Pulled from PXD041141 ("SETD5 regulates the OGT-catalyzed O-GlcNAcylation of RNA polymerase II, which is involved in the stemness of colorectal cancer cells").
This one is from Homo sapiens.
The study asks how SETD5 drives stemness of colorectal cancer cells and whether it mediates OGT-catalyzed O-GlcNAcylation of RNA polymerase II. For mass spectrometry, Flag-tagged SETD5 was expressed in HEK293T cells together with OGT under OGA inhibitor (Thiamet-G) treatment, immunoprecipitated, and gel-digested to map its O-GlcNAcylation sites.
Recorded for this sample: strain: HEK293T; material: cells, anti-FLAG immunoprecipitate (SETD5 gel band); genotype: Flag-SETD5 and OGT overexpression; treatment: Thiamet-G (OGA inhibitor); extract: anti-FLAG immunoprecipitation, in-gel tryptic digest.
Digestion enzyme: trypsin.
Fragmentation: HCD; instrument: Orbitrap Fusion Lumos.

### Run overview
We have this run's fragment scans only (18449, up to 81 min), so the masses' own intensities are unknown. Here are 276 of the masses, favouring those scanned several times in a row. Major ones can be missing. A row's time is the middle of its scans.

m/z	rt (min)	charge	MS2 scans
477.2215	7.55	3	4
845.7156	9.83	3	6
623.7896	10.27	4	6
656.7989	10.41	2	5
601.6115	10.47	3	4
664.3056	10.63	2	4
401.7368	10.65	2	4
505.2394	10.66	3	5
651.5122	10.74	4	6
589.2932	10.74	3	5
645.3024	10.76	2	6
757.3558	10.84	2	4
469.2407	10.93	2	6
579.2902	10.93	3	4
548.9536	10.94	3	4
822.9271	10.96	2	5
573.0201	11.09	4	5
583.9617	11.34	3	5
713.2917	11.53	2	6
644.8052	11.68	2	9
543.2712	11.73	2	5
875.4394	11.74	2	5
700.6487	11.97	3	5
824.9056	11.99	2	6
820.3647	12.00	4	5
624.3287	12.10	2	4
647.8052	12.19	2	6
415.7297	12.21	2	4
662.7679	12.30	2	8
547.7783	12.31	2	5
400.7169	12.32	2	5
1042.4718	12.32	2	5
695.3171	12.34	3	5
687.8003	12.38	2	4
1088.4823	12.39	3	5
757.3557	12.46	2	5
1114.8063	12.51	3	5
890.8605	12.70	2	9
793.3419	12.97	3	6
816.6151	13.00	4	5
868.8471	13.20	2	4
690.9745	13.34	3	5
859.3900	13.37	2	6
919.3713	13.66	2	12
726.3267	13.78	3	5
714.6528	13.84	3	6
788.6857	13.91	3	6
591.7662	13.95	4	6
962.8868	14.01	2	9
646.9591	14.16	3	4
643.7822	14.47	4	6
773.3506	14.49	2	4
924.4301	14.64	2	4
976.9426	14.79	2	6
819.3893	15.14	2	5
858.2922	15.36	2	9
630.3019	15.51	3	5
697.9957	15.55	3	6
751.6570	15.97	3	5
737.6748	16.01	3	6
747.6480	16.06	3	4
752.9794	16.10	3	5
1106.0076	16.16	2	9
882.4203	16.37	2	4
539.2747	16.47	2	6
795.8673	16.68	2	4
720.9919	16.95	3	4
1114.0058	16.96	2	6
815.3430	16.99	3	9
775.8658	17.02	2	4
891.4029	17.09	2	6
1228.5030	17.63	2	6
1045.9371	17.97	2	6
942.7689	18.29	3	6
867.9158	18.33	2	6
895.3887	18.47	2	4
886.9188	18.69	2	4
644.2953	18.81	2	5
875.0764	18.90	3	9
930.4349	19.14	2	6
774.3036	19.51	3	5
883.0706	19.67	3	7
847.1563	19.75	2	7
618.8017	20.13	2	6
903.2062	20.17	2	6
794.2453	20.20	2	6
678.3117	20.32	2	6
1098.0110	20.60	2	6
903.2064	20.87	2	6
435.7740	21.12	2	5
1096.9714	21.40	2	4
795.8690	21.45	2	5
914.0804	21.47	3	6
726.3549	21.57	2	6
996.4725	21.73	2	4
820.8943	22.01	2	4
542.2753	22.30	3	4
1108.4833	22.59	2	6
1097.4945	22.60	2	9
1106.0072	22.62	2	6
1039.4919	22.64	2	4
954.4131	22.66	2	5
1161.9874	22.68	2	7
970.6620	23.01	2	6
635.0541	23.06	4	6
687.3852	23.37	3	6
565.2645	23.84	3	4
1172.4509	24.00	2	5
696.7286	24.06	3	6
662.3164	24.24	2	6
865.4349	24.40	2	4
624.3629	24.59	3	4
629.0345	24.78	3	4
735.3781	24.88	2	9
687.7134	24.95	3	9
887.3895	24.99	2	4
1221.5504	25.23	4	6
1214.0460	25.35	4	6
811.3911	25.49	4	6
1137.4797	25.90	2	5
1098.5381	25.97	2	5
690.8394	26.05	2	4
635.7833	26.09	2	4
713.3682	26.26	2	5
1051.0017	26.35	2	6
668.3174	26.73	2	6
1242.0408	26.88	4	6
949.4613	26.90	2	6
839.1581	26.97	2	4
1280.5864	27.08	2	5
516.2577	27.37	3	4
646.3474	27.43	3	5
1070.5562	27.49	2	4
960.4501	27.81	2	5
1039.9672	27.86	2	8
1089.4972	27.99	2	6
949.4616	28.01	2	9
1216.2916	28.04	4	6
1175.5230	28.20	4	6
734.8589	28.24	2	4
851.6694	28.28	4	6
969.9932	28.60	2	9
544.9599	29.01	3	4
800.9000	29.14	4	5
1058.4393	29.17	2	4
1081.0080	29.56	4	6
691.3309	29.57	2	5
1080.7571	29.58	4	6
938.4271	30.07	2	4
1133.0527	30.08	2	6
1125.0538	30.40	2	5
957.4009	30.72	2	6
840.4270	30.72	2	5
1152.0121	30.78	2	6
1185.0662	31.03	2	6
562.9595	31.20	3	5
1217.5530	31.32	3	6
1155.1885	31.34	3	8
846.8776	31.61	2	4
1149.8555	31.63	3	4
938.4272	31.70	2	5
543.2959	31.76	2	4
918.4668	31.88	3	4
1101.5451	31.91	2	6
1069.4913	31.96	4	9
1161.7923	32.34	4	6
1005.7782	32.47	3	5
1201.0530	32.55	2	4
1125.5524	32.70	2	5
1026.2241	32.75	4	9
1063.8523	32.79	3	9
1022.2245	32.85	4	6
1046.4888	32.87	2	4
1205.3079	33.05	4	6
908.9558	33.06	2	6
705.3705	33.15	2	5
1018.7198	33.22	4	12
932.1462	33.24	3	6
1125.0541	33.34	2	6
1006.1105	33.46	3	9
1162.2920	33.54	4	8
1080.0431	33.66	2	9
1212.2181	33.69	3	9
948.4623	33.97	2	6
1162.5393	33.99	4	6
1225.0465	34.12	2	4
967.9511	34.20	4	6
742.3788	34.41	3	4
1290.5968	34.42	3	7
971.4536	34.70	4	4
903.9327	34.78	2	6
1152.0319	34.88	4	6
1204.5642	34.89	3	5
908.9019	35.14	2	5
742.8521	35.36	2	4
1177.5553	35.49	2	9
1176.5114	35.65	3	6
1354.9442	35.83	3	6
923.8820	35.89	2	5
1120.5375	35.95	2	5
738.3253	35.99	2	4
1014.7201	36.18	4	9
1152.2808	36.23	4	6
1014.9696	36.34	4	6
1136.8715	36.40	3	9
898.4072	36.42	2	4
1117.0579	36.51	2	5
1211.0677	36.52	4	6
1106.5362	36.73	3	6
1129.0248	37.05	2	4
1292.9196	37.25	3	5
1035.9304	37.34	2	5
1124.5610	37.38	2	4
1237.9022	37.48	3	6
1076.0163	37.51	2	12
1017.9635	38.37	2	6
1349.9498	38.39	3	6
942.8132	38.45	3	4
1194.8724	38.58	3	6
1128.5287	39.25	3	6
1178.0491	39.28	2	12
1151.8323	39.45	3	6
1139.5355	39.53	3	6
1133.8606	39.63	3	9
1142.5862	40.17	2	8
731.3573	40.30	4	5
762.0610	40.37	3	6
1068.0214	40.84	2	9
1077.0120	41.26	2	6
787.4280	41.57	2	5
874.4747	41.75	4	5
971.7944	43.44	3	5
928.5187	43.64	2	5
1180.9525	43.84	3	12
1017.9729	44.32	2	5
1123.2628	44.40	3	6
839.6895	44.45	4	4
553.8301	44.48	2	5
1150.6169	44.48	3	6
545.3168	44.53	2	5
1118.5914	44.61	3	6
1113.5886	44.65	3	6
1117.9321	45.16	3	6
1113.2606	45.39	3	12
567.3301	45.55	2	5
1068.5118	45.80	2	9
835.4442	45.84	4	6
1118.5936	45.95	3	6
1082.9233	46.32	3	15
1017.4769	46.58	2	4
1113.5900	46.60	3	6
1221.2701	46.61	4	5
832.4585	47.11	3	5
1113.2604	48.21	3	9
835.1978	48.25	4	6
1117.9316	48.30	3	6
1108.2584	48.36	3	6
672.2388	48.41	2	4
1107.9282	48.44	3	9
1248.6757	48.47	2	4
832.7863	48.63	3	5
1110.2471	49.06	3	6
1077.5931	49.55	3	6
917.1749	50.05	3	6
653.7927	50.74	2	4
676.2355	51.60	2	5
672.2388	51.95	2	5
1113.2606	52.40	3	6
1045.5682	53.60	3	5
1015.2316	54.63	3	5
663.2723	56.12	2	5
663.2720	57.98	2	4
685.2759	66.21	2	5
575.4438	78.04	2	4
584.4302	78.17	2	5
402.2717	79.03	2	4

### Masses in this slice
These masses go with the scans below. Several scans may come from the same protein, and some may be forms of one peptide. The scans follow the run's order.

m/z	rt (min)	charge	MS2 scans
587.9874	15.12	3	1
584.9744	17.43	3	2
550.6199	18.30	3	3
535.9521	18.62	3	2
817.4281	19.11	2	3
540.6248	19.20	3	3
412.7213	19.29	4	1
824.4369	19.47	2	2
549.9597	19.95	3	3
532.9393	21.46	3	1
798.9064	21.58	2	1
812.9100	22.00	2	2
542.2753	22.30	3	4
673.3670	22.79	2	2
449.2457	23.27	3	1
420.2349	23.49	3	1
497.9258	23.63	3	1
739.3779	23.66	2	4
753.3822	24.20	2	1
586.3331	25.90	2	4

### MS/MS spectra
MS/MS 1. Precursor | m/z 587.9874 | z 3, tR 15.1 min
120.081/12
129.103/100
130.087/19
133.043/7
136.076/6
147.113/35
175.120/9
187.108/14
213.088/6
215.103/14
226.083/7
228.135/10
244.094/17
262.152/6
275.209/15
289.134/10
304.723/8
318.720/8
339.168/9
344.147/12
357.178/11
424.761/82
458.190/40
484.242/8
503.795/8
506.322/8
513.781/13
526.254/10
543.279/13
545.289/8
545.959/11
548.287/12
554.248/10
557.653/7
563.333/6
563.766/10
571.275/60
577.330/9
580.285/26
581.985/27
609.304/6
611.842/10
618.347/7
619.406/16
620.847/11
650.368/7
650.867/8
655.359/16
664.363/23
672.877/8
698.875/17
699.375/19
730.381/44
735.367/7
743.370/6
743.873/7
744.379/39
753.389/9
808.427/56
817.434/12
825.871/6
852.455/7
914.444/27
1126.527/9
Identified fragments:
m/z 147.113: y1 +K
m/z 275.209: y2 +K
m/z 609.304: y5 +SSC(cam)
m/z 914.444: y8 +GTF
m/z 1126.527: y10 +PD
m/z 563.766: y10^2
m/z 318.720: b5^2
m/z 424.761: b7^2 +PD
m/z 503.795: b9^2 +GT
m/z 577.330: b10^2 +F
m/z 620.847: b11^2 +S
m/z 664.363: b12^2 +S
m/z 744.379: b13^2 +C(cam)
m/z 808.427: b14^2 +K
m/z 129.103: y1-18
m/z 130.087: y1-17
m/z 506.322: b4-17
m/z 619.406: b5-17
m/z 611.842: b11-18^2
m/z 655.359: b12-18^2
m/z 735.367: b13-18^2
m/z 581.985: precursor-18^3
m/z 213.088: internal PD
m/z 289.134: internal C(cam)K
m/z 120.081: imm(F)
m/z 133.043: imm(C(cam))
Possible identities:
1. RRPLLPDGTFSSC(cam)KK (confidence 99%)
Source protein: Histone-lysine N-methyltransferase SETD5 (SETD5, Q9C0A6)

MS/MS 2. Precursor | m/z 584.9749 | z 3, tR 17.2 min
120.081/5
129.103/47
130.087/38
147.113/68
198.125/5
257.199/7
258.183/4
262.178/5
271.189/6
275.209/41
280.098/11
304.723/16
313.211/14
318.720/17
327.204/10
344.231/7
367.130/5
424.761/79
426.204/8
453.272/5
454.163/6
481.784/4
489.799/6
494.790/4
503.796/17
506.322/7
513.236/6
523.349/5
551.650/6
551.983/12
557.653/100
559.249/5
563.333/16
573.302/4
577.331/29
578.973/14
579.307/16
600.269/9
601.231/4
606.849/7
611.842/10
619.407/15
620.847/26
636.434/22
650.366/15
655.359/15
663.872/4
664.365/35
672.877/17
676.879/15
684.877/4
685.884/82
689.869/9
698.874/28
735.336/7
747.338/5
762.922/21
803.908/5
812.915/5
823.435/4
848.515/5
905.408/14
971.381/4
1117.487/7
Relative to scan 1, the neutral mass is about 9.04 Da lighter. Recurring here: that scan's b5^2, b7^2, b9^2, b10^2, b11^2, b12^2, y1 and y2. Shifted by that mass, divided by the ion's charge: that scan's b14^2 to 803.908, y5 to 600.269, y8 to 905.408, y10 to 1117.487, y10^2 to 559.249.
Identified fragments:
m/z 147.113: y1 +K
m/z 275.209: y2 +K
m/z 426.204: y3 +C(triox)
m/z 513.236: y4 +S
m/z 600.269: y5 +S
m/z 747.338: y6 +F
m/z 905.408: y8 +GT
m/z 1117.487: y10 +PD
m/z 559.249: y10^2
m/z 313.211: b2 +RR
m/z 523.349: b4 +PL
m/z 262.178: b4^2
m/z 636.434: b5 +L
m/z 318.720: b5^2
m/z 848.515: b7 +PD
m/z 424.761: b7^2
m/z 453.272: b8^2 +G
m/z 503.796: b9^2 +T
m/z 577.331: b10^2 +F
m/z 620.847: b11^2 +S
m/z 664.365: b12^2 +S
m/z 803.908: b14^2 +C(triox)K
m/z 129.103: y1-18
m/z 130.087: y1-17
m/z 257.199: y2-18
m/z 258.183: y2-17
m/z 506.322: b4-17
m/z 619.407: b5-17
m/z 494.790: b9-18^2
m/z 611.842: b11-18^2
m/z 655.359: b12-18^2
m/z 578.973: precursor-18^3
m/z 579.307: precursor-17^3
m/z 280.098: internal C(triox)K
m/z 367.130: internal SC(triox)K
m/z 454.163: internal SSC(triox)K
m/z 120.081: imm(F)
Possible identities:
1. RRPLLPDGTFSSC(triox)KK (confidence 90%)
Source protein: Histone-lysine N-methyltransferase SETD5 (SETD5, Q9C0A6)

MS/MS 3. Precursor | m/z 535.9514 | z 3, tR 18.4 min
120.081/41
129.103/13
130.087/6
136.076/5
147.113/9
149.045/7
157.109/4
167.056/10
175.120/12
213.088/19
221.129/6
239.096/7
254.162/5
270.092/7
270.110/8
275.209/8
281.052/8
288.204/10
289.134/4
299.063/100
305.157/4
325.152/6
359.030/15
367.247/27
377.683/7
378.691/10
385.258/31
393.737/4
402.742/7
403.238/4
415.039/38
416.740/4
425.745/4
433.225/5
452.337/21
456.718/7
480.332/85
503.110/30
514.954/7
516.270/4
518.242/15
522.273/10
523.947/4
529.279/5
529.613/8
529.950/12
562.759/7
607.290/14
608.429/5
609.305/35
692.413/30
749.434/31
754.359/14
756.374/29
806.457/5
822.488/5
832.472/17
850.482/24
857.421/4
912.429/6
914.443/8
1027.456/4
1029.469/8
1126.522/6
Against scan 1, this peptide measures about 156.11 Da lighter. Shared peaks include scan 1's y1, y2, y5, y8 and y10. Shifted by that mass, divided by the ion's charge: that scan's b9^2 to 425.745 (b8^2 here).
Identified fragments:
m/z 147.113: y1 +K
m/z 275.209: y2 +K
m/z 522.273: y4 +SC(cam)
m/z 609.305: y5 +S
m/z 305.157: y5^2
m/z 756.374: y6 +F
m/z 378.691: y6^2
m/z 857.421: y7 +T
m/z 914.443: y8 +G
m/z 1029.469: y9 +D
m/z 1126.522: y10 +P
m/z 254.162: b2 +RP
m/z 367.247: b3 +L
m/z 480.332: b4 +L
m/z 692.413: b6 +PD
m/z 749.434: b7 +G
m/z 850.482: b8 +T
m/z 425.745: b8^2
m/z 129.103: y1-18
m/z 130.087: y1-17
m/z 175.120: b3-18^2
m/z 832.472: b8-18
m/z 416.740: b8-18^2
m/z 452.337: a4
m/z 822.488: a8
m/z 529.950: precursor-18^3
m/z 213.088: internal PD
m/z 270.110: internal PDG
m/z 289.134: internal C(cam)K
m/z 120.081: imm(F)
Possible identities:
1. RPLLPDGTFSSC(cam)KK (confidence 99%)
Source protein: Histone-lysine N-methyltransferase SETD5 (SETD5, Q9C0A6)

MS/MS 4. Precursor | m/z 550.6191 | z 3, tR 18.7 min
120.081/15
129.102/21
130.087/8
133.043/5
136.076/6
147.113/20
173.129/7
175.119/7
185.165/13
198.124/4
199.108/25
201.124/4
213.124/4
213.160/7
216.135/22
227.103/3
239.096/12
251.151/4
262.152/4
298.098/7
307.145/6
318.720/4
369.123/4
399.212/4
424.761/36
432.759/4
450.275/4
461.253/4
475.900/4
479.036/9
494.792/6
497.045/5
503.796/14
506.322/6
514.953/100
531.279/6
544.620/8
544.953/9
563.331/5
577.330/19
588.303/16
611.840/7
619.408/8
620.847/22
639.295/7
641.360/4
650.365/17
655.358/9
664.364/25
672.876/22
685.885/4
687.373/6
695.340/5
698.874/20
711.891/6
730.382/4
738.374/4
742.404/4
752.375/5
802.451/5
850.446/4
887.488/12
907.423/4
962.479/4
Identified fragments: none
Possible identities: no confident match

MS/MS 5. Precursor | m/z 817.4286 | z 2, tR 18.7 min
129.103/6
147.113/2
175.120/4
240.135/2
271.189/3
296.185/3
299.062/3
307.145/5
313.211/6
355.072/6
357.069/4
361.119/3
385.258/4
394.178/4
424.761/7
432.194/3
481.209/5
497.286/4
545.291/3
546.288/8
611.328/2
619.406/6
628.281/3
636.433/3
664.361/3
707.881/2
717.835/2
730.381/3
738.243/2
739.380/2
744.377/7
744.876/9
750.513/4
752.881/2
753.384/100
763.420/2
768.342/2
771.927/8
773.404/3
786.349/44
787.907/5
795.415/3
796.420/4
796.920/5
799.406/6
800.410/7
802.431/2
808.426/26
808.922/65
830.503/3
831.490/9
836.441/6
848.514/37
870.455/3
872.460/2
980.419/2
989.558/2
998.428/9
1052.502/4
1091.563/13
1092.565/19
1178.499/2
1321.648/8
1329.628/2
Against scan 1, this peptide measures about 128.10 Da lighter. The peaks in common include scan 1's b7^2, b12^2, b13^2 and y1. Shifted by that mass: that scan's y5 to 481.209 (y4 here), y8 to 786.349 (y7 here), y10 to 998.428 (y9 here).
Identified fragments:
m/z 147.113: y1 +K
m/z 307.145: y2 +C(cam)
m/z 394.178: y3 +S
m/z 481.209: y4 +S
m/z 628.281: y5 +F
m/z 786.349: y7 +GT
m/z 998.428: y9 +PD
m/z 1321.648: y12 +PLL
m/z 739.380: y13^2 +R
m/z 313.211: b2 +RR
m/z 636.433: b5 +PLL
m/z 848.514: b7 +PD
m/z 424.761: b7^2
m/z 664.361: b12^2
m/z 744.377: b13^2 +C(cam)
m/z 129.103: y1-18
m/z 768.342: y7-18
m/z 980.419: y9-18
m/z 730.381: y13-18^2
m/z 296.185: b2-17
m/z 619.406: b5-17
m/z 830.503: b7-18
m/z 831.490: b7-17
m/z 989.558: b9-17
m/z 808.426: precursor-18^2
m/z 808.922: precursor-17^2
m/z 744.876: b13^2 iso1
Possible identities:
1. RRPLLPDGTFSSC(cam)K (confidence 99%)
Source protein: Histone-lysine N-methyltransferase SETD5 (SETD5, Q9C0A6)

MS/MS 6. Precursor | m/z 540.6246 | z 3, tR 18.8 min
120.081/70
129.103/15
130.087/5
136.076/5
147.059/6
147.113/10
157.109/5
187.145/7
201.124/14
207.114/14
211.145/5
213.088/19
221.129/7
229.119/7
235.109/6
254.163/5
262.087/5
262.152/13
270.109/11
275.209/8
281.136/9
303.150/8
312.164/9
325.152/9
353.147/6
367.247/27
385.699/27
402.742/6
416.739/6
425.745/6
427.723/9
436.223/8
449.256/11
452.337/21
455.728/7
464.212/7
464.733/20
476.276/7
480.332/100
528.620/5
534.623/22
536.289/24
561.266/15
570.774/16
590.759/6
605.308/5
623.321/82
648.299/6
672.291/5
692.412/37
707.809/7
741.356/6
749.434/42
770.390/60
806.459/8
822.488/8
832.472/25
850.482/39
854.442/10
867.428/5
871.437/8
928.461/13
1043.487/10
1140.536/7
Against scan 3, this peptide measures about 14.02 Da heavier. The peaks in common include scan 3's b3, b4, b6, b7, b8, b8^2, y1 and y2. Moved by the same mass, divided by the ion's charge: that scan's y4 to 536.289, y5 to 623.321, y5^2 to 312.164, y6 to 770.390, y6^2 to 385.699.
Identified fragments:
m/z 147.113: y1 +K
m/z 275.209: y2 +K
m/z 449.256: y3 +C(pam)
m/z 536.289: y4 +S
m/z 623.321: y5 +S
m/z 312.164: y5^2
m/z 770.390: y6 +F
m/z 385.699: y6^2
m/z 871.437: y7 +T
m/z 436.223: y7^2
m/z 928.461: y8 +G
m/z 464.733: y8^2
m/z 1043.487: y9 +D
m/z 1140.536: y10 +P
m/z 570.774: y10^2
m/z 254.163: b2 +RP
m/z 367.247: b3 +L
m/z 480.332: b4 +L
m/z 692.412: b6 +PD
m/z 749.434: b7 +G
m/z 850.482: b8 +T
m/z 425.745: b8^2
m/z 129.103: y1-18
m/z 130.087: y1-17
m/z 605.308: y5-18
m/z 455.728: y8-18^2
m/z 832.472: b8-18
m/z 416.739: b8-18^2
m/z 452.337: a4
m/z 822.488: a8
m/z 534.623: precursor-18^3
m/z 207.114: internal FS-28
m/z 211.145: internal PL
m/z 213.088: internal PD
m/z 235.109: internal FS
m/z 262.087: internal SC(pam)
m/z 270.109: internal PDG
m/z 303.150: internal C(pam)K
m/z 120.081: imm(F)
Possible identities:
1. RPLLPDGTFSSC(pam)KK (confidence 90%)
Source protein: Histone-lysine N-methyltransferase SETD5 (SETD5, Q9C0A6)

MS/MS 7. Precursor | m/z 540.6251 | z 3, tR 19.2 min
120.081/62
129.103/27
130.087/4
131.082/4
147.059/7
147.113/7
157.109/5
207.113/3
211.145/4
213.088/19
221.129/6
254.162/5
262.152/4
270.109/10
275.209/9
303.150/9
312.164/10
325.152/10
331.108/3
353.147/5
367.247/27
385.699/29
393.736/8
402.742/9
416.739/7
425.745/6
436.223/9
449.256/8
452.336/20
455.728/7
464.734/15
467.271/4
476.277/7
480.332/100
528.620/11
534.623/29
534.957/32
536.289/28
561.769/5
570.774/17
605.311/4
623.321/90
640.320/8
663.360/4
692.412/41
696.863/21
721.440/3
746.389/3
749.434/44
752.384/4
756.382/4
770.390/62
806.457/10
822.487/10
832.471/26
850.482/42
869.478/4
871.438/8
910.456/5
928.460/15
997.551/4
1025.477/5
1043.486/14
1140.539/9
Same precursor as scan 6 and at about the same time. The peaks in common include that scan's y6^2, y7, y7^2, y8, y8^2, y9, y10 and y10^2.
Identified fragments:
m/z 147.113: y1 +K
m/z 275.209: y2 +K
m/z 449.256: y3 +C(pam)
m/z 536.289: y4 +S
m/z 623.321: y5 +S
m/z 312.164: y5^2
m/z 770.390: y6 +F
m/z 385.699: y6^2
m/z 871.438: y7 +T
m/z 436.223: y7^2
m/z 928.460: y8 +G
m/z 464.734: y8^2
m/z 1043.486: y9 +D
m/z 1140.539: y10 +P
m/z 570.774: y10^2
m/z 254.162: b2 +RP
m/z 367.247: b3 +L
m/z 480.332: b4 +L
m/z 692.412: b6 +PD
m/z 749.434: b7 +G
m/z 850.482: b8 +T
m/z 425.745: b8^2
m/z 997.551: b9 +F
m/z 129.103: y1-18
m/z 130.087: y1-17
m/z 605.311: y5-18
m/z 752.384: y6-18
m/z 910.456: y8-18
m/z 455.728: y8-18^2
m/z 1025.477: y9-18
m/z 561.769: y10-18^2
m/z 832.471: b8-18
m/z 416.739: b8-18^2
m/z 452.336: a4
m/z 721.440: a7
m/z 822.487: a8
m/z 534.623: precursor-18^3
m/z 211.145: internal PL
m/z 213.088: internal PD
m/z 270.109: internal PDG
m/z 303.150: internal C(pam)K
m/z 120.081: imm(F)
m/z 534.957: precursor-18^3 iso1
Possible identities:
1. RPLLPDGTFSSC(pam)KK (confidence 90%)
Source protein: Histone-lysine N-methyltransferase SETD5 (SETD5, Q9C0A6)

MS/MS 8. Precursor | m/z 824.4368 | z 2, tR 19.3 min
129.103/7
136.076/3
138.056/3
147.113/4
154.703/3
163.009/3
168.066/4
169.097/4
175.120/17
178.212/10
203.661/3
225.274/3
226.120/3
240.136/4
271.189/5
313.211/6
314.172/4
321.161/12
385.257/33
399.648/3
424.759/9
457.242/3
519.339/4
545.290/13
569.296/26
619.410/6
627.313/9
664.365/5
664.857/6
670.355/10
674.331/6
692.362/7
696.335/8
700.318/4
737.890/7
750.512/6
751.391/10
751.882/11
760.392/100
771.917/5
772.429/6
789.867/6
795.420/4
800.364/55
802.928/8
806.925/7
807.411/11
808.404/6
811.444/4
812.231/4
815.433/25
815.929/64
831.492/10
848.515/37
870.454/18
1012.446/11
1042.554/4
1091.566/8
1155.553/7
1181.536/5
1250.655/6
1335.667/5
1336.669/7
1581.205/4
Identified fragments:
m/z 147.113: y1 +K
m/z 321.161: y2 +C(pam)
m/z 800.364: y7
m/z 1012.446: y9 +PD
m/z 1335.667: y12 +PLL
m/z 313.211: b2 +RR
m/z 848.515: b7
m/z 424.759: b7^2
m/z 664.365: b12^2
m/z 751.391: b13^2 +C(pam)
m/z 129.103: y1-18
m/z 619.410: b5-17
m/z 831.492: b7-17
m/z 815.433: precursor-18^2
m/z 815.929: precursor-17^2
m/z 1336.669: y12 iso1
Possible identities:
1. RRPLLPDGTFSSC(pam)K (confidence 40%)
2. none of these (confidence 60%)
Source protein: Histone-lysine N-methyltransferase SETD5 (SETD5, Q9C0A6), if the peptide is right

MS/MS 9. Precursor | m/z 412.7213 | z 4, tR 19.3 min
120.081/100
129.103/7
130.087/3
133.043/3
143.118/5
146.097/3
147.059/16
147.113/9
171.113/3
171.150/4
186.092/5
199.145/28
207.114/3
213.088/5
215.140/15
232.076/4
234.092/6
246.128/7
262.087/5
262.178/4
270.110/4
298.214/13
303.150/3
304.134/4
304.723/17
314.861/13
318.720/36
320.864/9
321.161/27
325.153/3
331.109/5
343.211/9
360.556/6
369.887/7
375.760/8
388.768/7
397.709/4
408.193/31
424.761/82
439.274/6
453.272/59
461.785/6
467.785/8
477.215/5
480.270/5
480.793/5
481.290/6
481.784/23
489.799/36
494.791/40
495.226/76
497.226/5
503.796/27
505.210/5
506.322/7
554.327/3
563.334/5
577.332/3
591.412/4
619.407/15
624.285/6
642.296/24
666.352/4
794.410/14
Relative to scan 5, the neutral mass is about 14.01 Da heavier. Shared peaks include scan 5's b7^2 and y1. Shifted by that mass: that scan's y2 to 321.161, y3 to 408.193, y4 to 495.226, y5 to 642.296.
Identified fragments:
m/z 147.113: y1 +K
m/z 321.161: y2 +C(pam)
m/z 408.193: y3 +S
m/z 495.226: y4 +S
m/z 642.296: y5 +F
m/z 262.178: b4^2
m/z 318.720: b5^2 +L
m/z 424.761: b7^2 +PD
m/z 453.272: b8^2 +G
m/z 503.796: b9^2 +T
m/z 577.332: b10^2 +F
m/z 129.103: y1-18
m/z 130.087: y1-17
m/z 303.150: y2-18
m/z 304.134: y2-17
m/z 477.215: y4-18
m/z 624.285: y5-18
m/z 506.322: b4-17
m/z 619.407: b5-17
m/z 494.791: b9-18^2
m/z 213.088: internal PD
m/z 234.092: internal SC(pam)-28
m/z 262.087: internal SC(pam)
m/z 270.110: internal PDG
m/z 120.081: imm(F)
Possible identities:
1. RRPLLPDGTFSSC(pam)K (confidence 90%)
Source protein: Histone-lysine N-methyltransferase SETD5 (SETD5, Q9C0A6)

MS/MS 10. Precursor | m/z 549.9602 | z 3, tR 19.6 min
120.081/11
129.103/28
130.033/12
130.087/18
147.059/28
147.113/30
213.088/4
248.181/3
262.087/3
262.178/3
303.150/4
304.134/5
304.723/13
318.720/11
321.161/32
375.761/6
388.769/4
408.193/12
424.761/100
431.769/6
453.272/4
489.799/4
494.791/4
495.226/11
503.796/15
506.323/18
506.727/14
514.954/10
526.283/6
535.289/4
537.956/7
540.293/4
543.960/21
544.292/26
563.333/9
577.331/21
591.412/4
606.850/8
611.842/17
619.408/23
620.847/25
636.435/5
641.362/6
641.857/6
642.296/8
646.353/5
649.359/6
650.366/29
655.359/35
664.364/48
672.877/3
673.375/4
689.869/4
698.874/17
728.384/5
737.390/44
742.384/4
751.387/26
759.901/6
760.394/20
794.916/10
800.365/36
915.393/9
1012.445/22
Same neutral mass as scan 9, in a different charge state and at about the same time. Shared peaks include scan 9's b8^2, b9^2, b10^2, y1, y2, y3, y4 and y5.
Identified fragments:
m/z 147.113: y1 +K
m/z 321.161: y2 +C(pam)
m/z 408.193: y3 +S
m/z 495.226: y4 +S
m/z 642.296: y5 +F
m/z 800.365: y7 +GT
m/z 915.393: y8 +D
m/z 1012.445: y9 +P
m/z 506.727: y9^2
m/z 262.178: b4^2
m/z 636.435: b5 +L
m/z 318.720: b5^2
m/z 424.761: b7^2 +PD
m/z 453.272: b8^2 +G
m/z 503.796: b9^2 +T
m/z 577.331: b10^2 +F
m/z 620.847: b11^2 +S
m/z 664.364: b12^2 +S
m/z 751.387: b13^2 +C(pam)
m/z 129.103: y1-18
m/z 130.087: y1-17
m/z 303.150: y2-18
m/z 304.134: y2-17
m/z 737.390: y13-18^2
m/z 506.323: b4-17
m/z 619.408: b5-17
m/z 494.791: b9-18^2
m/z 611.842: b11-18^2
m/z 655.359: b12-18^2
m/z 742.384: b13-18^2
m/z 543.960: precursor-18^3
m/z 544.292: precursor-17^3
m/z 213.088: internal PD
m/z 262.087: internal SC(pam)
m/z 120.081: imm(F)
Possible identities:
1. RRPLLPDGTFSSC(pam)K (confidence 90%)
Source protein: Histone-lysine N-methyltransferase SETD5 (SETD5, Q9C0A6)

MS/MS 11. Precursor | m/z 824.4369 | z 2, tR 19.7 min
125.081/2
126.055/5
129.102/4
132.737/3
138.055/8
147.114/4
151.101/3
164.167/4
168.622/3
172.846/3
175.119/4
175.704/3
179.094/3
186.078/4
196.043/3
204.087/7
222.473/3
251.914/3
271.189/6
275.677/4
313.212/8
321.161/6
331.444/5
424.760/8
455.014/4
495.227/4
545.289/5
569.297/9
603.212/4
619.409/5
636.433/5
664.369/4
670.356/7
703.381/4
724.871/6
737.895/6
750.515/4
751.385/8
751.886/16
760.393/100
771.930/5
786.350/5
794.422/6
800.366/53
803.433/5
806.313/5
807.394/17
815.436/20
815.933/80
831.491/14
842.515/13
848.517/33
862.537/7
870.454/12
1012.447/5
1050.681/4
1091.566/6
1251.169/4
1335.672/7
Identified fragments:
m/z 147.114: y1 +K
m/z 321.161: y2 +C(pam)
m/z 495.227: y4 +SS
m/z 800.366: y7 +GTF
m/z 1012.447: y9 +PD
m/z 1335.672: y12 +PLL
m/z 313.212: b2 +RR
m/z 636.433: b5 +PLL
m/z 848.517: b7 +PD
m/z 424.760: b7^2
m/z 664.369: b12^2
m/z 751.385: b13^2 +C(pam)
m/z 129.102: y1-18
m/z 619.409: b5-17
m/z 831.491: b7-17
m/z 815.436: precursor-18^2
m/z 815.933: precursor-17^2
Possible identities:
1. RRPLLPDGTFSSC(pam)K (confidence 40%)
2. none of these (confidence 60%)
Source protein: Histone-lysine N-methyltransferase SETD5 (SETD5, Q9C0A6), if the peptide is right

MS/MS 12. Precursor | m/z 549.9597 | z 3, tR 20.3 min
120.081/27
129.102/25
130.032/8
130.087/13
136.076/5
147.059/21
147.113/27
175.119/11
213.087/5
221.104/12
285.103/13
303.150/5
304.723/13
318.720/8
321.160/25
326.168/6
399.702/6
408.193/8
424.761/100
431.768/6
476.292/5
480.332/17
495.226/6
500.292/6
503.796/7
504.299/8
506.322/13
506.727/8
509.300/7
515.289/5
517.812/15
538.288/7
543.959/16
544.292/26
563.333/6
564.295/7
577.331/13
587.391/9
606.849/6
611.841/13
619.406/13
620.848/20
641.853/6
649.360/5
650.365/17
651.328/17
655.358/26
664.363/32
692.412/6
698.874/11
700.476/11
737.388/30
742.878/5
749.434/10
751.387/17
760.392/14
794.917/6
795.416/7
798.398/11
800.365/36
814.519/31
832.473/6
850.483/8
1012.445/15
The same neutral mass as scan 9, in a different charge state. Shared peaks include that scan's b5^2, b7^2, b9^2, b10^2, y1, y2, y3 and y4.
Identified fragments:
m/z 147.113: y1 +K
m/z 321.160: y2 +C(pam)
m/z 408.193: y3 +S
m/z 495.226: y4 +S
m/z 800.365: y7 +GTF
m/z 1012.445: y9 +PD
m/z 506.727: y9^2
m/z 318.720: b5^2
m/z 424.761: b7^2 +PD
m/z 503.796: b9^2 +GT
m/z 577.331: b10^2 +F
m/z 620.848: b11^2 +S
m/z 664.363: b12^2 +S
m/z 751.387: b13^2 +C(pam)
m/z 129.102: y1-18
m/z 130.087: y1-17
m/z 303.150: y2-18
m/z 737.388: y13-18^2
m/z 506.322: b4-17
m/z 619.406: b5-17
m/z 611.841: b11-18^2
m/z 655.358: b12-18^2
m/z 742.878: b13-17^2
m/z 543.959: precursor-18^3
m/z 544.292: precursor-17^3
m/z 213.087: internal PD
m/z 480.332: internal RPLL
m/z 120.081: imm(F)
m/z 504.299: b9^2 iso1
Possible identities:
1. RRPLLPDGTFSSC(pam)K (confidence 90%)
Source protein: Histone-lysine N-methyltransferase SETD5 (SETD5, Q9C0A6)

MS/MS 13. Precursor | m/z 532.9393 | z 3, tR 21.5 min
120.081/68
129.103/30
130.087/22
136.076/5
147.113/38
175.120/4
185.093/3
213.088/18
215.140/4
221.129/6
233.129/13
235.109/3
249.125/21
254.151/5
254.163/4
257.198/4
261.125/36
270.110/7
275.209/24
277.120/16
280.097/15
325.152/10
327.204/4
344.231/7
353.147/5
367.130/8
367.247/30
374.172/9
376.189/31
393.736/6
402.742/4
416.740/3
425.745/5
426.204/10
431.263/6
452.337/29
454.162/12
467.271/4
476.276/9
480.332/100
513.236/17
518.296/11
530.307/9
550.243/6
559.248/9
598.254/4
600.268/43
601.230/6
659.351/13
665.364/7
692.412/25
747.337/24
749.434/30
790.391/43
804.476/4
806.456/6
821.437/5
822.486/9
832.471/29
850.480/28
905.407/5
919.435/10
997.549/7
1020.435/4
Against scan 3, the neutral mass is about 9.04 Da lighter. Shared peaks include scan 3's b3, b4, b6, b7, b8, b8^2, y1 and y2. Shifted by that mass, divided by the ion's charge: that scan's y4 to 513.236, y5 to 600.268, y6 to 747.337, y6^2 to 374.172, y8 to 905.407.
Identified fragments:
m/z 147.113: y1 +K
m/z 275.209: y2 +K
m/z 426.204: y3 +C(triox)
m/z 513.236: y4 +S
m/z 600.268: y5 +S
m/z 747.337: y6 +F
m/z 374.172: y6^2
m/z 905.407: y8 +GT
m/z 1020.435: y9 +D
m/z 559.248: y10^2 +P
m/z 254.163: b2 +RP
m/z 367.247: b3 +L
m/z 480.332: b4 +L
m/z 692.412: b6 +PD
m/z 749.434: b7 +G
m/z 850.480: b8 +T
m/z 425.745: b8^2
m/z 997.549: b9 +F
m/z 129.103: y1-18
m/z 130.087: y1-17
m/z 257.198: y2-18
m/z 550.243: y10-18^2
m/z 175.120: b3-18^2
m/z 832.471: b8-18
m/z 416.740: b8-18^2
m/z 452.337: a4
m/z 822.486: a8
m/z 185.093: internal PD-28
m/z 213.088: internal PD
m/z 221.129: internal TF-28
m/z 235.109: internal FS
m/z 249.125: internal TF
m/z 270.110: internal PDG
m/z 280.097: internal C(triox)K
m/z 367.130: internal SC(triox)K
m/z 454.162: internal SSC(triox)K
m/z 120.081: imm(F)
Possible identities:
1. RPLLPDGTFSSC(triox)KK (confidence 90%)
Source protein: Histone-lysine N-methyltransferase SETD5 (SETD5, Q9C0A6)

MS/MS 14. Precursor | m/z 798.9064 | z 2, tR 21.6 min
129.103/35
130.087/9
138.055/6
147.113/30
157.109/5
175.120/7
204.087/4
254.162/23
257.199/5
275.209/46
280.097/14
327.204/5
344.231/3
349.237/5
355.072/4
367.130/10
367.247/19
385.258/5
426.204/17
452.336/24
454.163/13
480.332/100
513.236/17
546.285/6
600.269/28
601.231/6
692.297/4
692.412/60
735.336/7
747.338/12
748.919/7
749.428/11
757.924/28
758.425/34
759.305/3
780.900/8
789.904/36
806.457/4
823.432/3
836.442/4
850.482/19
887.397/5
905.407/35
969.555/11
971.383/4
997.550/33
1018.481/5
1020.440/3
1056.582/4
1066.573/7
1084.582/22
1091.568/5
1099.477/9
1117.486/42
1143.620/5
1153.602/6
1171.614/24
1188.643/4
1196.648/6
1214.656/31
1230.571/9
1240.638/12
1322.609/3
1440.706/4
Same neutral mass as scan 13, in a different charge state and at about the same time. Shared peaks include scan 13's y1, y2, y3, y4, y5, y6, y8 and y9.
Identified fragments:
m/z 147.113: y1 +K
m/z 275.209: y2 +K
m/z 426.204: y3 +C(triox)
m/z 513.236: y4 +S
m/z 600.269: y5 +S
m/z 747.338: y6 +F
m/z 905.407: y8 +GT
m/z 1020.440: y9 +D
m/z 1117.486: y10 +P
m/z 1230.571: y11 +L
m/z 1440.706: y13 +PL
m/z 254.162: b2 +RP
m/z 367.247: b3 +L
m/z 480.332: b4 +L
m/z 692.412: b6 +PD
m/z 749.428: b7 +G
m/z 850.482: b8 +T
m/z 997.550: b9 +F
m/z 1084.582: b10 +S
m/z 1171.614: b11 +S
m/z 1322.609: b12 +C(triox)
m/z 129.103: y1-18
m/z 130.087: y1-17
m/z 257.199: y2-18
m/z 887.397: y8-18
m/z 1099.477: y10-18
m/z 349.237: b3-18
m/z 1066.573: b10-18
m/z 1153.602: b11-18
m/z 452.336: a4
m/z 969.555: a9
m/z 1056.582: a10
m/z 1143.620: a11
m/z 789.904: precursor-18^2
m/z 280.097: internal C(triox)K
m/z 367.130: internal SC(triox)K
m/z 454.163: internal SSC(triox)K
Possible identities:
1. RPLLPDGTFSSC(triox)KK (confidence 90%)
Source protein: Histone-lysine N-methyltransferase SETD5 (SETD5, Q9C0A6)

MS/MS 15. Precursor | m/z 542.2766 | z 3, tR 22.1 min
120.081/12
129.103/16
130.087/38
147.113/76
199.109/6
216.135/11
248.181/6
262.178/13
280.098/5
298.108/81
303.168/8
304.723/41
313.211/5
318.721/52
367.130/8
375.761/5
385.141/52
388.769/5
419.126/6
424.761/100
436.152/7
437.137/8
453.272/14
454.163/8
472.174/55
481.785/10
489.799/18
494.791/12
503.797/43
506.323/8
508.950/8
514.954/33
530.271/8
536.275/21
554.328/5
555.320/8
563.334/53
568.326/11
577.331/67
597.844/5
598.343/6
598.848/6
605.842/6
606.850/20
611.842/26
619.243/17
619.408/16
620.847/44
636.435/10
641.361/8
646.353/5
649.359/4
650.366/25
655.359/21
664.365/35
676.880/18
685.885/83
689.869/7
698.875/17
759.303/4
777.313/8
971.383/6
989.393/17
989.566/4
Compared with scan 5, this peptide measures about 9.03 Da lighter. The peaks in common include that scan's b2, b5, b7^2, b12^2 and y1. Shifted by that mass: that scan's y2 to 298.108, y3 to 385.141, y4 to 472.174, y5 to 619.243, y7 to 777.313.
Identified fragments:
m/z 147.113: y1 +K
m/z 298.108: y2 +C(triox)
m/z 385.141: y3 +S
m/z 472.174: y4 +S
m/z 619.243: y5 +F
m/z 777.313: y7 +GT
m/z 989.393: y9 +PD
m/z 313.211: b2 +RR
m/z 262.178: b4^2 +PL
m/z 636.435: b5 +L
m/z 318.721: b5^2
m/z 424.761: b7^2 +PD
m/z 453.272: b8^2 +G
m/z 503.797: b9^2 +T
m/z 577.331: b10^2 +F
m/z 620.847: b11^2 +S
m/z 664.365: b12^2 +S
m/z 129.103: y1-18
m/z 130.087: y1-17
m/z 280.098: y2-18
m/z 367.130: y3-18
m/z 454.163: y4-18
m/z 759.303: y7-18
m/z 971.383: y9-18
m/z 506.323: b4-17
m/z 619.408: b5-17
m/z 989.566: b9-17
m/z 494.791: b9-18^2
m/z 568.326: b10-18^2
m/z 611.842: b11-18^2
m/z 655.359: b12-18^2
m/z 536.275: precursor-18^3
m/z 120.081: imm(F)
Possible identities:
1. RRPLLPDGTFSSC(triox)K (confidence 90%)
Source protein: Histone-lysine N-methyltransferase SETD5 (SETD5, Q9C0A6)

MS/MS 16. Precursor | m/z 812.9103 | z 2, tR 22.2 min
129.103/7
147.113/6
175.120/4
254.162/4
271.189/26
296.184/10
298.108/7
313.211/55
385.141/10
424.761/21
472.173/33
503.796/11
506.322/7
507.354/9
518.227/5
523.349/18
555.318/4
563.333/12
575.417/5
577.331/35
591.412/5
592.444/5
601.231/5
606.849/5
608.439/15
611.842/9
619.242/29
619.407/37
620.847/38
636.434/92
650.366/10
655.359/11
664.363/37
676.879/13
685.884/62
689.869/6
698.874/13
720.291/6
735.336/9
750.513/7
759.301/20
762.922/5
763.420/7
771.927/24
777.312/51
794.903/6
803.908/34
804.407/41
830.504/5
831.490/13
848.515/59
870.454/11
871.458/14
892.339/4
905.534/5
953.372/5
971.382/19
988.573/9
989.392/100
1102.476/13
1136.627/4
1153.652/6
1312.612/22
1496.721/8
Same neutral mass as scan 15, in a different charge state and at about the same time. The peaks in common include that scan's b12^2, y1, y2, y3, y4, y5, y7 and y9.
Identified fragments:
m/z 147.113: y1 +K
m/z 298.108: y2 +C(triox)
m/z 385.141: y3 +S
m/z 472.173: y4 +S
m/z 619.242: y5 +F
m/z 720.291: y6 +T
m/z 777.312: y7 +G
m/z 892.339: y8 +D
m/z 989.392: y9 +P
m/z 1102.476: y10 +L
m/z 1312.612: y12 +PL
m/z 313.211: b2 +RR
m/z 523.349: b4 +PL
m/z 636.434: b5 +L
m/z 848.515: b7 +PD
m/z 424.761: b7^2
m/z 905.534: b8 +G
m/z 503.796: b9^2 +T
m/z 1153.652: b10 +F
m/z 577.331: b10^2
m/z 620.847: b11^2 +S
m/z 664.363: b12^2 +S
m/z 129.103: y1-18
m/z 601.231: y5-18
m/z 759.301: y7-18
m/z 971.382: y9-18
m/z 296.184: b2-17
m/z 506.322: b4-17
m/z 619.407: b5-17
m/z 830.504: b7-18
m/z 831.490: b7-17
m/z 988.573: b9-18
m/z 1136.627: b10-17
m/z 611.842: b11-18^2
m/z 655.359: b12-18^2
m/z 608.439: a5
m/z 803.908: precursor-18^2
m/z 804.407: precursor-17^2
m/z 254.162: internal RP
m/z 518.227: internal PDGTF
Possible identities:
1. RRPLLPDGTFSSC(triox)K (confidence 90%)
Source protein: Histone-lysine N-methyltransferase SETD5 (SETD5, Q9C0A6)

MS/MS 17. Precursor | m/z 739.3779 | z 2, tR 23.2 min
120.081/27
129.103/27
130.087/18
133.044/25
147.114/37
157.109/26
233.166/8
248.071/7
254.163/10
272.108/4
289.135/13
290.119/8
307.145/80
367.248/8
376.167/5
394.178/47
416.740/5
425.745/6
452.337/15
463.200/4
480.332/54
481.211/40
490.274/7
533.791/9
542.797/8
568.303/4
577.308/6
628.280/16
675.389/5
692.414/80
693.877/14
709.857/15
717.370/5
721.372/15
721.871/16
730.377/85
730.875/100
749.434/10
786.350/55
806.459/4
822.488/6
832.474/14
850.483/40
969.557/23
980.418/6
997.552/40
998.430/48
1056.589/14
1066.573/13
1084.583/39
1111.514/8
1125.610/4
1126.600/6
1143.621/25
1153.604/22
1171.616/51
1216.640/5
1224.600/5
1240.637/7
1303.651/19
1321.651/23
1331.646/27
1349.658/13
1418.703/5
Compared with scan 3, this peptide measures about 128.09 Da lighter. The peaks in common include that scan's b2, b3, b4, b6, b7, b8, b8^2 and y1. Shifted by that mass: that scan's y4 to 394.178 (y3 here), y5 to 481.211 (y4 here), y6 to 628.280 (y5 here), y8 to 786.350 (y7 here), y10 to 998.430 (y9 here).
Identified fragments:
m/z 147.114: y1 +K
m/z 307.145: y2 +C(cam)
m/z 394.178: y3 +S
m/z 481.211: y4 +S
m/z 628.280: y5 +F
m/z 786.350: y7 +GT
m/z 998.430: y9 +PD
m/z 1111.514: y10 +L
m/z 1224.600: y11 +L
m/z 1321.651: y12 +P
m/z 254.163: b2 +RP
m/z 367.248: b3 +L
m/z 480.332: b4 +L
m/z 692.414: b6 +PD
m/z 749.434: b7 +G
m/z 850.483: b8 +T
m/z 425.745: b8^2
m/z 997.552: b9 +F
m/z 1084.583: b10 +S
m/z 542.797: b10^2
m/z 1171.616: b11 +S
m/z 1331.646: b12 +C(cam)
m/z 129.103: y1-18
m/z 130.087: y1-17
m/z 289.135: y2-18
m/z 290.119: y2-17
m/z 376.167: y3-18
m/z 463.200: y4-18
m/z 980.418: y9-18
m/z 1303.651: y12-18
m/z 675.389: b6-17
m/z 832.474: b8-18
m/z 416.740: b8-18^2
m/z 490.274: b9-18^2
m/z 1066.573: b10-18
m/z 533.791: b10-18^2
m/z 1153.604: b11-18
m/z 577.308: b11-18^2
m/z 452.337: a4
m/z 822.488: a8
m/z 969.557: a9
m/z 1056.589: a10
m/z 1143.621: a11
m/z 730.377: precursor-18^2
m/z 248.071: internal SC(cam)
m/z 120.081: imm(F)
m/z 133.044: imm(C(cam))
m/z 730.875: precursor-18^2 iso1
Possible identities:
1. RPLLPDGTFSSC(cam)K (confidence 99%)
Source protein: Histone-lysine N-methyltransferase SETD5 (SETD5, Q9C0A6)

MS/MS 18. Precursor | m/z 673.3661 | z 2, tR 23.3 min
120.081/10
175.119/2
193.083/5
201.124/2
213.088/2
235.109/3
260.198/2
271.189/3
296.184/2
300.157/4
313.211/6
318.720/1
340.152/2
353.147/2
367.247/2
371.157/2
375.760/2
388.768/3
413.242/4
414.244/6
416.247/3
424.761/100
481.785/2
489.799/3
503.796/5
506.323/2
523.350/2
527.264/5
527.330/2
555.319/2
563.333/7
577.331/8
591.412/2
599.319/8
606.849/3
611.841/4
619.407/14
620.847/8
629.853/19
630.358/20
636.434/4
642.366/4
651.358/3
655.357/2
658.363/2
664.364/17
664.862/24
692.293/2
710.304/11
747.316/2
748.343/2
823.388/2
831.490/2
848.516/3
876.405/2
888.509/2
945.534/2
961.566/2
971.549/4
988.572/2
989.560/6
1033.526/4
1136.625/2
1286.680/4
Relative to scan 5, the neutral mass is about 288.12 Da lighter. Shared peaks include that scan's b2, b5, b7 and b7^2. Moved by the same mass: scan 5's y4 to 193.083 (y2 here), y5 to 340.152 (y3 here), y9 to 710.304 (y7 here), y12 to 1033.526 (y10 here).
Identified fragments:
m/z 193.083: y2 +SS
m/z 340.152: y3 +F
m/z 710.304: y7
m/z 823.388: y8 +L
m/z 1033.526: y10 +PL
m/z 313.211: b2 +RR
m/z 523.350: b4 +PL
m/z 636.434: b5 +L
m/z 367.247: b6^2 +P
m/z 848.516: b7 +D
m/z 424.761: b7^2
m/z 503.796: b9^2 +GT
m/z 577.331: b10^2 +F
m/z 620.847: b11^2 +S
m/z 692.293: y7-18
m/z 296.184: b2-17
m/z 506.323: b4-17
m/z 619.407: b5-17
m/z 831.490: b7-17
m/z 416.247: b7-17^2
m/z 888.509: b8-17
m/z 988.572: b9-18
m/z 989.560: b9-17
m/z 1136.625: b10-17
m/z 611.841: b11-18^2
m/z 664.364: precursor-18^2
m/z 664.862: precursor-17^2
m/z 213.088: internal PD
m/z 235.109: internal FS
m/z 371.157: internal PDGT
m/z 120.081: imm(F)
Possible identities:
1. RRPLLPDGTFSS (confidence 99%)
Source protein: Histone-lysine N-methyltransferase SETD5 (SETD5, Q9C0A6)

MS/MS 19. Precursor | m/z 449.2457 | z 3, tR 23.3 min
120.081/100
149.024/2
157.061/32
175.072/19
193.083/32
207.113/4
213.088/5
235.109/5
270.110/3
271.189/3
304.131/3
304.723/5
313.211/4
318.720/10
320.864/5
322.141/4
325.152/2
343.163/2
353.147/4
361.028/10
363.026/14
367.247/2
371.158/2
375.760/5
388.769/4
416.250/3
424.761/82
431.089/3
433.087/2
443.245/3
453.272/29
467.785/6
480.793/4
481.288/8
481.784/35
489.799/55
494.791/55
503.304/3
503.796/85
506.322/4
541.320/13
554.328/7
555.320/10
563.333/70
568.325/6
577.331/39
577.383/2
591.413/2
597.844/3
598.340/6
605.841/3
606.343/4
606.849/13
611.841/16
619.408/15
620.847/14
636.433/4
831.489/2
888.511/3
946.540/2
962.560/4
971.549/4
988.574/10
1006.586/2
Same neutral mass as scan 18, at another charge and at about the same time. Shared peaks include scan 18's b2, b5, b6^2, b7^2, b9^2, b10^2, b11^2 and y2.
Identified fragments:
m/z 193.083: y2 +SS
m/z 313.211: b2 +RR
m/z 636.433: b5 +PLL
m/z 318.720: b5^2
m/z 367.247: b6^2 +P
m/z 424.761: b7^2 +D
m/z 453.272: b8^2 +G
m/z 1006.586: b9 +T
m/z 503.796: b9^2
m/z 577.331: b10^2 +F
m/z 620.847: b11^2 +S
m/z 175.072: y2-18
m/z 322.141: y3-18
m/z 506.322: b4-17
m/z 619.408: b5-17
m/z 831.489: b7-17
m/z 416.250: b7-17^2
m/z 888.511: b8-17
m/z 988.574: b9-18
m/z 494.791: b9-18^2
m/z 568.325: b10-18^2
m/z 611.841: b11-18^2
m/z 443.245: precursor-18^3
m/z 207.113: internal FS-28
m/z 213.088: internal PD
m/z 235.109: internal FS
m/z 270.110: internal PDG
m/z 371.158: internal PDGT
m/z 120.081: imm(F)
Possible identities:
1. RRPLLPDGTFSS (confidence 99%)
Source protein: Histone-lysine N-methyltransferase SETD5 (SETD5, Q9C0A6)

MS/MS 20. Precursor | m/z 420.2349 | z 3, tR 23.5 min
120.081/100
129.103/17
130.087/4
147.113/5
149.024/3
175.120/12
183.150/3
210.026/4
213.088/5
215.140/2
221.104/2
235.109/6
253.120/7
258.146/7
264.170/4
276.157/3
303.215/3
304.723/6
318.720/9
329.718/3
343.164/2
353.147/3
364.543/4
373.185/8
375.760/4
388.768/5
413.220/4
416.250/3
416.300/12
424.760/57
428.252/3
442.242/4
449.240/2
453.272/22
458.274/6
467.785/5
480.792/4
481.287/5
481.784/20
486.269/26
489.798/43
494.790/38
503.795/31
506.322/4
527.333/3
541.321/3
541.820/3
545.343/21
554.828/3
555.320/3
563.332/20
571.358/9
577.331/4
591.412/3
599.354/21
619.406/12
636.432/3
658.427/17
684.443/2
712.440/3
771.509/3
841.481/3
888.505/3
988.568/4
Relative to scan 19, the neutral mass is about 87.03 Da lighter. The peaks in common include scan 19's b5, b5^2, b7^2, b8^2, b9^2 and b10^2.
Identified fragments:
m/z 253.120: y2 +FS
m/z 636.432: b5
m/z 318.720: b5^2
m/z 424.760: b7^2 +PD
m/z 453.272: b8^2 +G
m/z 503.795: b9^2 +T
m/z 577.331: b10^2 +F
m/z 235.109: y2-18
m/z 506.322: b4-17
m/z 619.406: b5-17
m/z 416.250: b7-17^2
m/z 888.505: b8-17
m/z 988.568: b9-18
m/z 494.790: b9-18^2
m/z 213.088: internal PD
m/z 120.081: imm(F)
Possible identities:
1. RRPLLPDGTFS (confidence 99%)
Source protein: Histone-lysine N-methyltransferase SETD5 (SETD5, Q9C0A6)

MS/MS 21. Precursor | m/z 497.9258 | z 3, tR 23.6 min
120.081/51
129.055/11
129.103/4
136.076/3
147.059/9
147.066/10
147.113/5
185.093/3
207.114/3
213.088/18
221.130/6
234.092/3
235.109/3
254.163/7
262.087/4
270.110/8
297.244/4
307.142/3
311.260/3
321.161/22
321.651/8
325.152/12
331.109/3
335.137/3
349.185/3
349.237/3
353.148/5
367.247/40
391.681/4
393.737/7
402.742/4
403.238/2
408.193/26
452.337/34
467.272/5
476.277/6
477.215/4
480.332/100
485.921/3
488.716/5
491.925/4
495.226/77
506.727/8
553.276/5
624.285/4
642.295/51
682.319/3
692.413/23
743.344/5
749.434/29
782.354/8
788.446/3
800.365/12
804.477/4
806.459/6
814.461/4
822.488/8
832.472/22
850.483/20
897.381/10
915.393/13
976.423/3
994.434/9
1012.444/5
Against scan 17, this peptide measures about 14.01 Da heavier. Shared peaks include that scan's b2, b3, b4, b6, b7, b8 and y1. Shifted by that mass: scan 17's y2 to 321.161, y3 to 408.193, y4 to 495.226, y5 to 642.295, y7 to 800.365.
Identified fragments:
m/z 147.113: y1 +K
m/z 321.161: y2 +C(pam)
m/z 408.193: y3 +S
m/z 495.226: y4 +S
m/z 642.295: y5 +F
m/z 321.651: y5^2
m/z 743.344: y6 +T
m/z 800.365: y7 +G
m/z 915.393: y8 +D
m/z 1012.444: y9 +P
m/z 506.727: y9^2
m/z 254.163: b2 +RP
m/z 367.247: b3 +L
m/z 480.332: b4 +L
m/z 692.413: b6 +PD
m/z 749.434: b7 +G
m/z 850.483: b8 +T
m/z 129.103: y1-18
m/z 477.215: y4-18
m/z 624.285: y5-18
m/z 782.354: y7-18
m/z 391.681: y7-18^2
m/z 897.381: y8-18
m/z 994.434: y9-18
m/z 349.237: b3-18
m/z 832.472: b8-18
m/z 452.337: a4
m/z 822.488: a8
m/z 491.925: precursor-18^3
m/z 185.093: internal PD-28
m/z 207.114: internal FS-28
m/z 213.088: internal PD
m/z 234.092: internal SC(pam)-28
m/z 235.109: internal FS
m/z 262.087: internal SC(pam)
m/z 270.110: internal PDG
m/z 120.081: imm(F)
Possible identities:
1. RPLLPDGTFSSC(pam)K (confidence 90%)
Source protein: Histone-lysine N-methyltransferase SETD5 (SETD5, Q9C0A6)

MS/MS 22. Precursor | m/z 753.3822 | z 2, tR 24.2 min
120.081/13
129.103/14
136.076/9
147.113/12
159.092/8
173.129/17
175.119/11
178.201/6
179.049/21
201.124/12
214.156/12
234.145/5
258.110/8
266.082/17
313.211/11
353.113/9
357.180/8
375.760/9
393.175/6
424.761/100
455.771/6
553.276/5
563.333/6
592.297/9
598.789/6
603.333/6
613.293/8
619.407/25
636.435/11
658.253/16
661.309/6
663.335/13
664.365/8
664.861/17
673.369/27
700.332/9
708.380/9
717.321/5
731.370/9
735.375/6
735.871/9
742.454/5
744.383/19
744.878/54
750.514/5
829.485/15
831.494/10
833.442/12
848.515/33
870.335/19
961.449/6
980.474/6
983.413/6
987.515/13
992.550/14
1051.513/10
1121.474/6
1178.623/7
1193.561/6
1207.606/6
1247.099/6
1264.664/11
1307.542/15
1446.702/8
Against scan 5, the neutral mass is about 128.09 Da lighter. Shared peaks include that scan's b2, b5, b7, b7^2 and b12^2. Moved by the same mass: scan 5's y2 to 179.049 (y1 here), y3 to 266.082 (y2 here), y4 to 353.113 (y3 here), y7 to 658.253 (y6 here), y9 to 870.335 (y8 here).
Identified fragments:
m/z 179.049: y1 +C(cam)
m/z 266.082: y2 +S
m/z 353.113: y3 +S
m/z 658.253: y6 +GTF
m/z 870.335: y8 +PD
m/z 983.413: y9 +L
m/z 1193.561: y11 +PL
m/z 313.211: b2 +RR
m/z 636.435: b5 +PLL
m/z 848.515: b7 +PD
m/z 424.761: b7^2
m/z 664.365: b12^2
m/z 619.407: b5-17
m/z 831.494: b7-17
m/z 744.383: precursor-18^2
m/z 744.878: precursor-17^2
m/z 120.081: imm(F)
Possible identities:
1. RRPLLPDGTFSSC(cam) (confidence 99%)
Source protein: Histone-lysine N-methyltransferase SETD5 (SETD5, Q9C0A6)

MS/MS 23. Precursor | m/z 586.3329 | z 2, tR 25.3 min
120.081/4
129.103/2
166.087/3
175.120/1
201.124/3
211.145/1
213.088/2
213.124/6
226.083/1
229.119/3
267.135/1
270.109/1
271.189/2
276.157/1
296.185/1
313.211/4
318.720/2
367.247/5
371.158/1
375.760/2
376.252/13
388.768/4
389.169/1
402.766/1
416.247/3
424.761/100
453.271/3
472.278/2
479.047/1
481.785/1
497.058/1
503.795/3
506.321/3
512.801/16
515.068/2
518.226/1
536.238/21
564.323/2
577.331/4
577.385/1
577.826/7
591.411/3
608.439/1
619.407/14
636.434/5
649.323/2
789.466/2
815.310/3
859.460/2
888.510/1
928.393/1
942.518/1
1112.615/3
Against scan 20, the neutral mass is about 87.03 Da lighter. Recurring here: that scan's b5, b5^2, b7^2, b8^2 and b9^2. Shifted by that mass: scan 20's y2 to 166.087 (y1 here).
Identified fragments:
m/z 166.087: y1 +F
m/z 267.135: y2 +T
m/z 536.238: y5 +PDG
m/z 649.323: y6 +L
m/z 859.460: y8 +PL
m/z 313.211: b2 +RR
m/z 636.434: b5 +PLL
m/z 318.720: b5^2
m/z 367.247: b6^2 +P
m/z 424.761: b7^2 +D
m/z 453.271: b8^2 +G
m/z 503.795: b9^2 +T
m/z 518.226: y5-18
m/z 296.185: b2-17
m/z 506.321: b4-17
m/z 619.407: b5-17
m/z 416.247: b7-17^2
m/z 888.510: b8-17
m/z 608.439: a5
m/z 577.331: precursor-18^2
m/z 577.826: precursor-17^2
m/z 211.145: internal PL
m/z 213.088: internal PD
m/z 270.109: internal PDG
m/z 371.158: internal PDGT
m/z 120.081: imm(F)
Possible identities:
1. RRPLLPDGTF (confidence 99%)
Source protein: Histone-lysine N-methyltransferase SETD5 (SETD5, Q9C0A6)

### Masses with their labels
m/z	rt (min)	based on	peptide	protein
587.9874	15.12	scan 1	RRPLLPDGTFSSC(cam)KK	SETD5
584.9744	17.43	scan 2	RRPLLPDGTFSSC(triox)KK	SETD5
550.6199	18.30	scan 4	unassigned	-
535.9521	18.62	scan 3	RPLLPDGTFSSC(cam)KK	SETD5
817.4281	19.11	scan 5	RRPLLPDGTFSSC(cam)K	SETD5
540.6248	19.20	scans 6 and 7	RPLLPDGTFSSC(pam)KK	SETD5
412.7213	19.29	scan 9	RRPLLPDGTFSSC(pam)K	SETD5
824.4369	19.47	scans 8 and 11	RRPLLPDGTFSSC(pam)K (only a guess)	SETD5, if the peptide is right
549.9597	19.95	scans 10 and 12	RRPLLPDGTFSSC(pam)K	SETD5
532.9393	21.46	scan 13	RPLLPDGTFSSC(triox)KK	SETD5
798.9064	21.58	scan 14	RPLLPDGTFSSC(triox)KK	SETD5
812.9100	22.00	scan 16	RRPLLPDGTFSSC(triox)K	SETD5
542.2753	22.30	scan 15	RRPLLPDGTFSSC(triox)K	SETD5
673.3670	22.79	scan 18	RRPLLPDGTFSS	SETD5
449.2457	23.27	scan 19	RRPLLPDGTFSS	SETD5
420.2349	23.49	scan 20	RRPLLPDGTFS	SETD5
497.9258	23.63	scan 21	RPLLPDGTFSSC(pam)K	SETD5
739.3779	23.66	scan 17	RPLLPDGTFSSC(cam)K	SETD5
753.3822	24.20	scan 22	RRPLLPDGTFSSC(cam)	SETD5
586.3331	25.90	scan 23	RRPLLPDGTF	SETD5

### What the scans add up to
- Scans 1, 2, 3, 5, 6, 7, 9, 10, 12, 13, 14, 15, 16, 17, 18, 19, 20, 21, 22 and 23: 8 peptides of Histone-lysine N-methyltransferase SETD5 (SETD5, Q9C0A6). These scans cover residues 768-782 of its 1442 residues. Scans 8 and 11 may belong here too.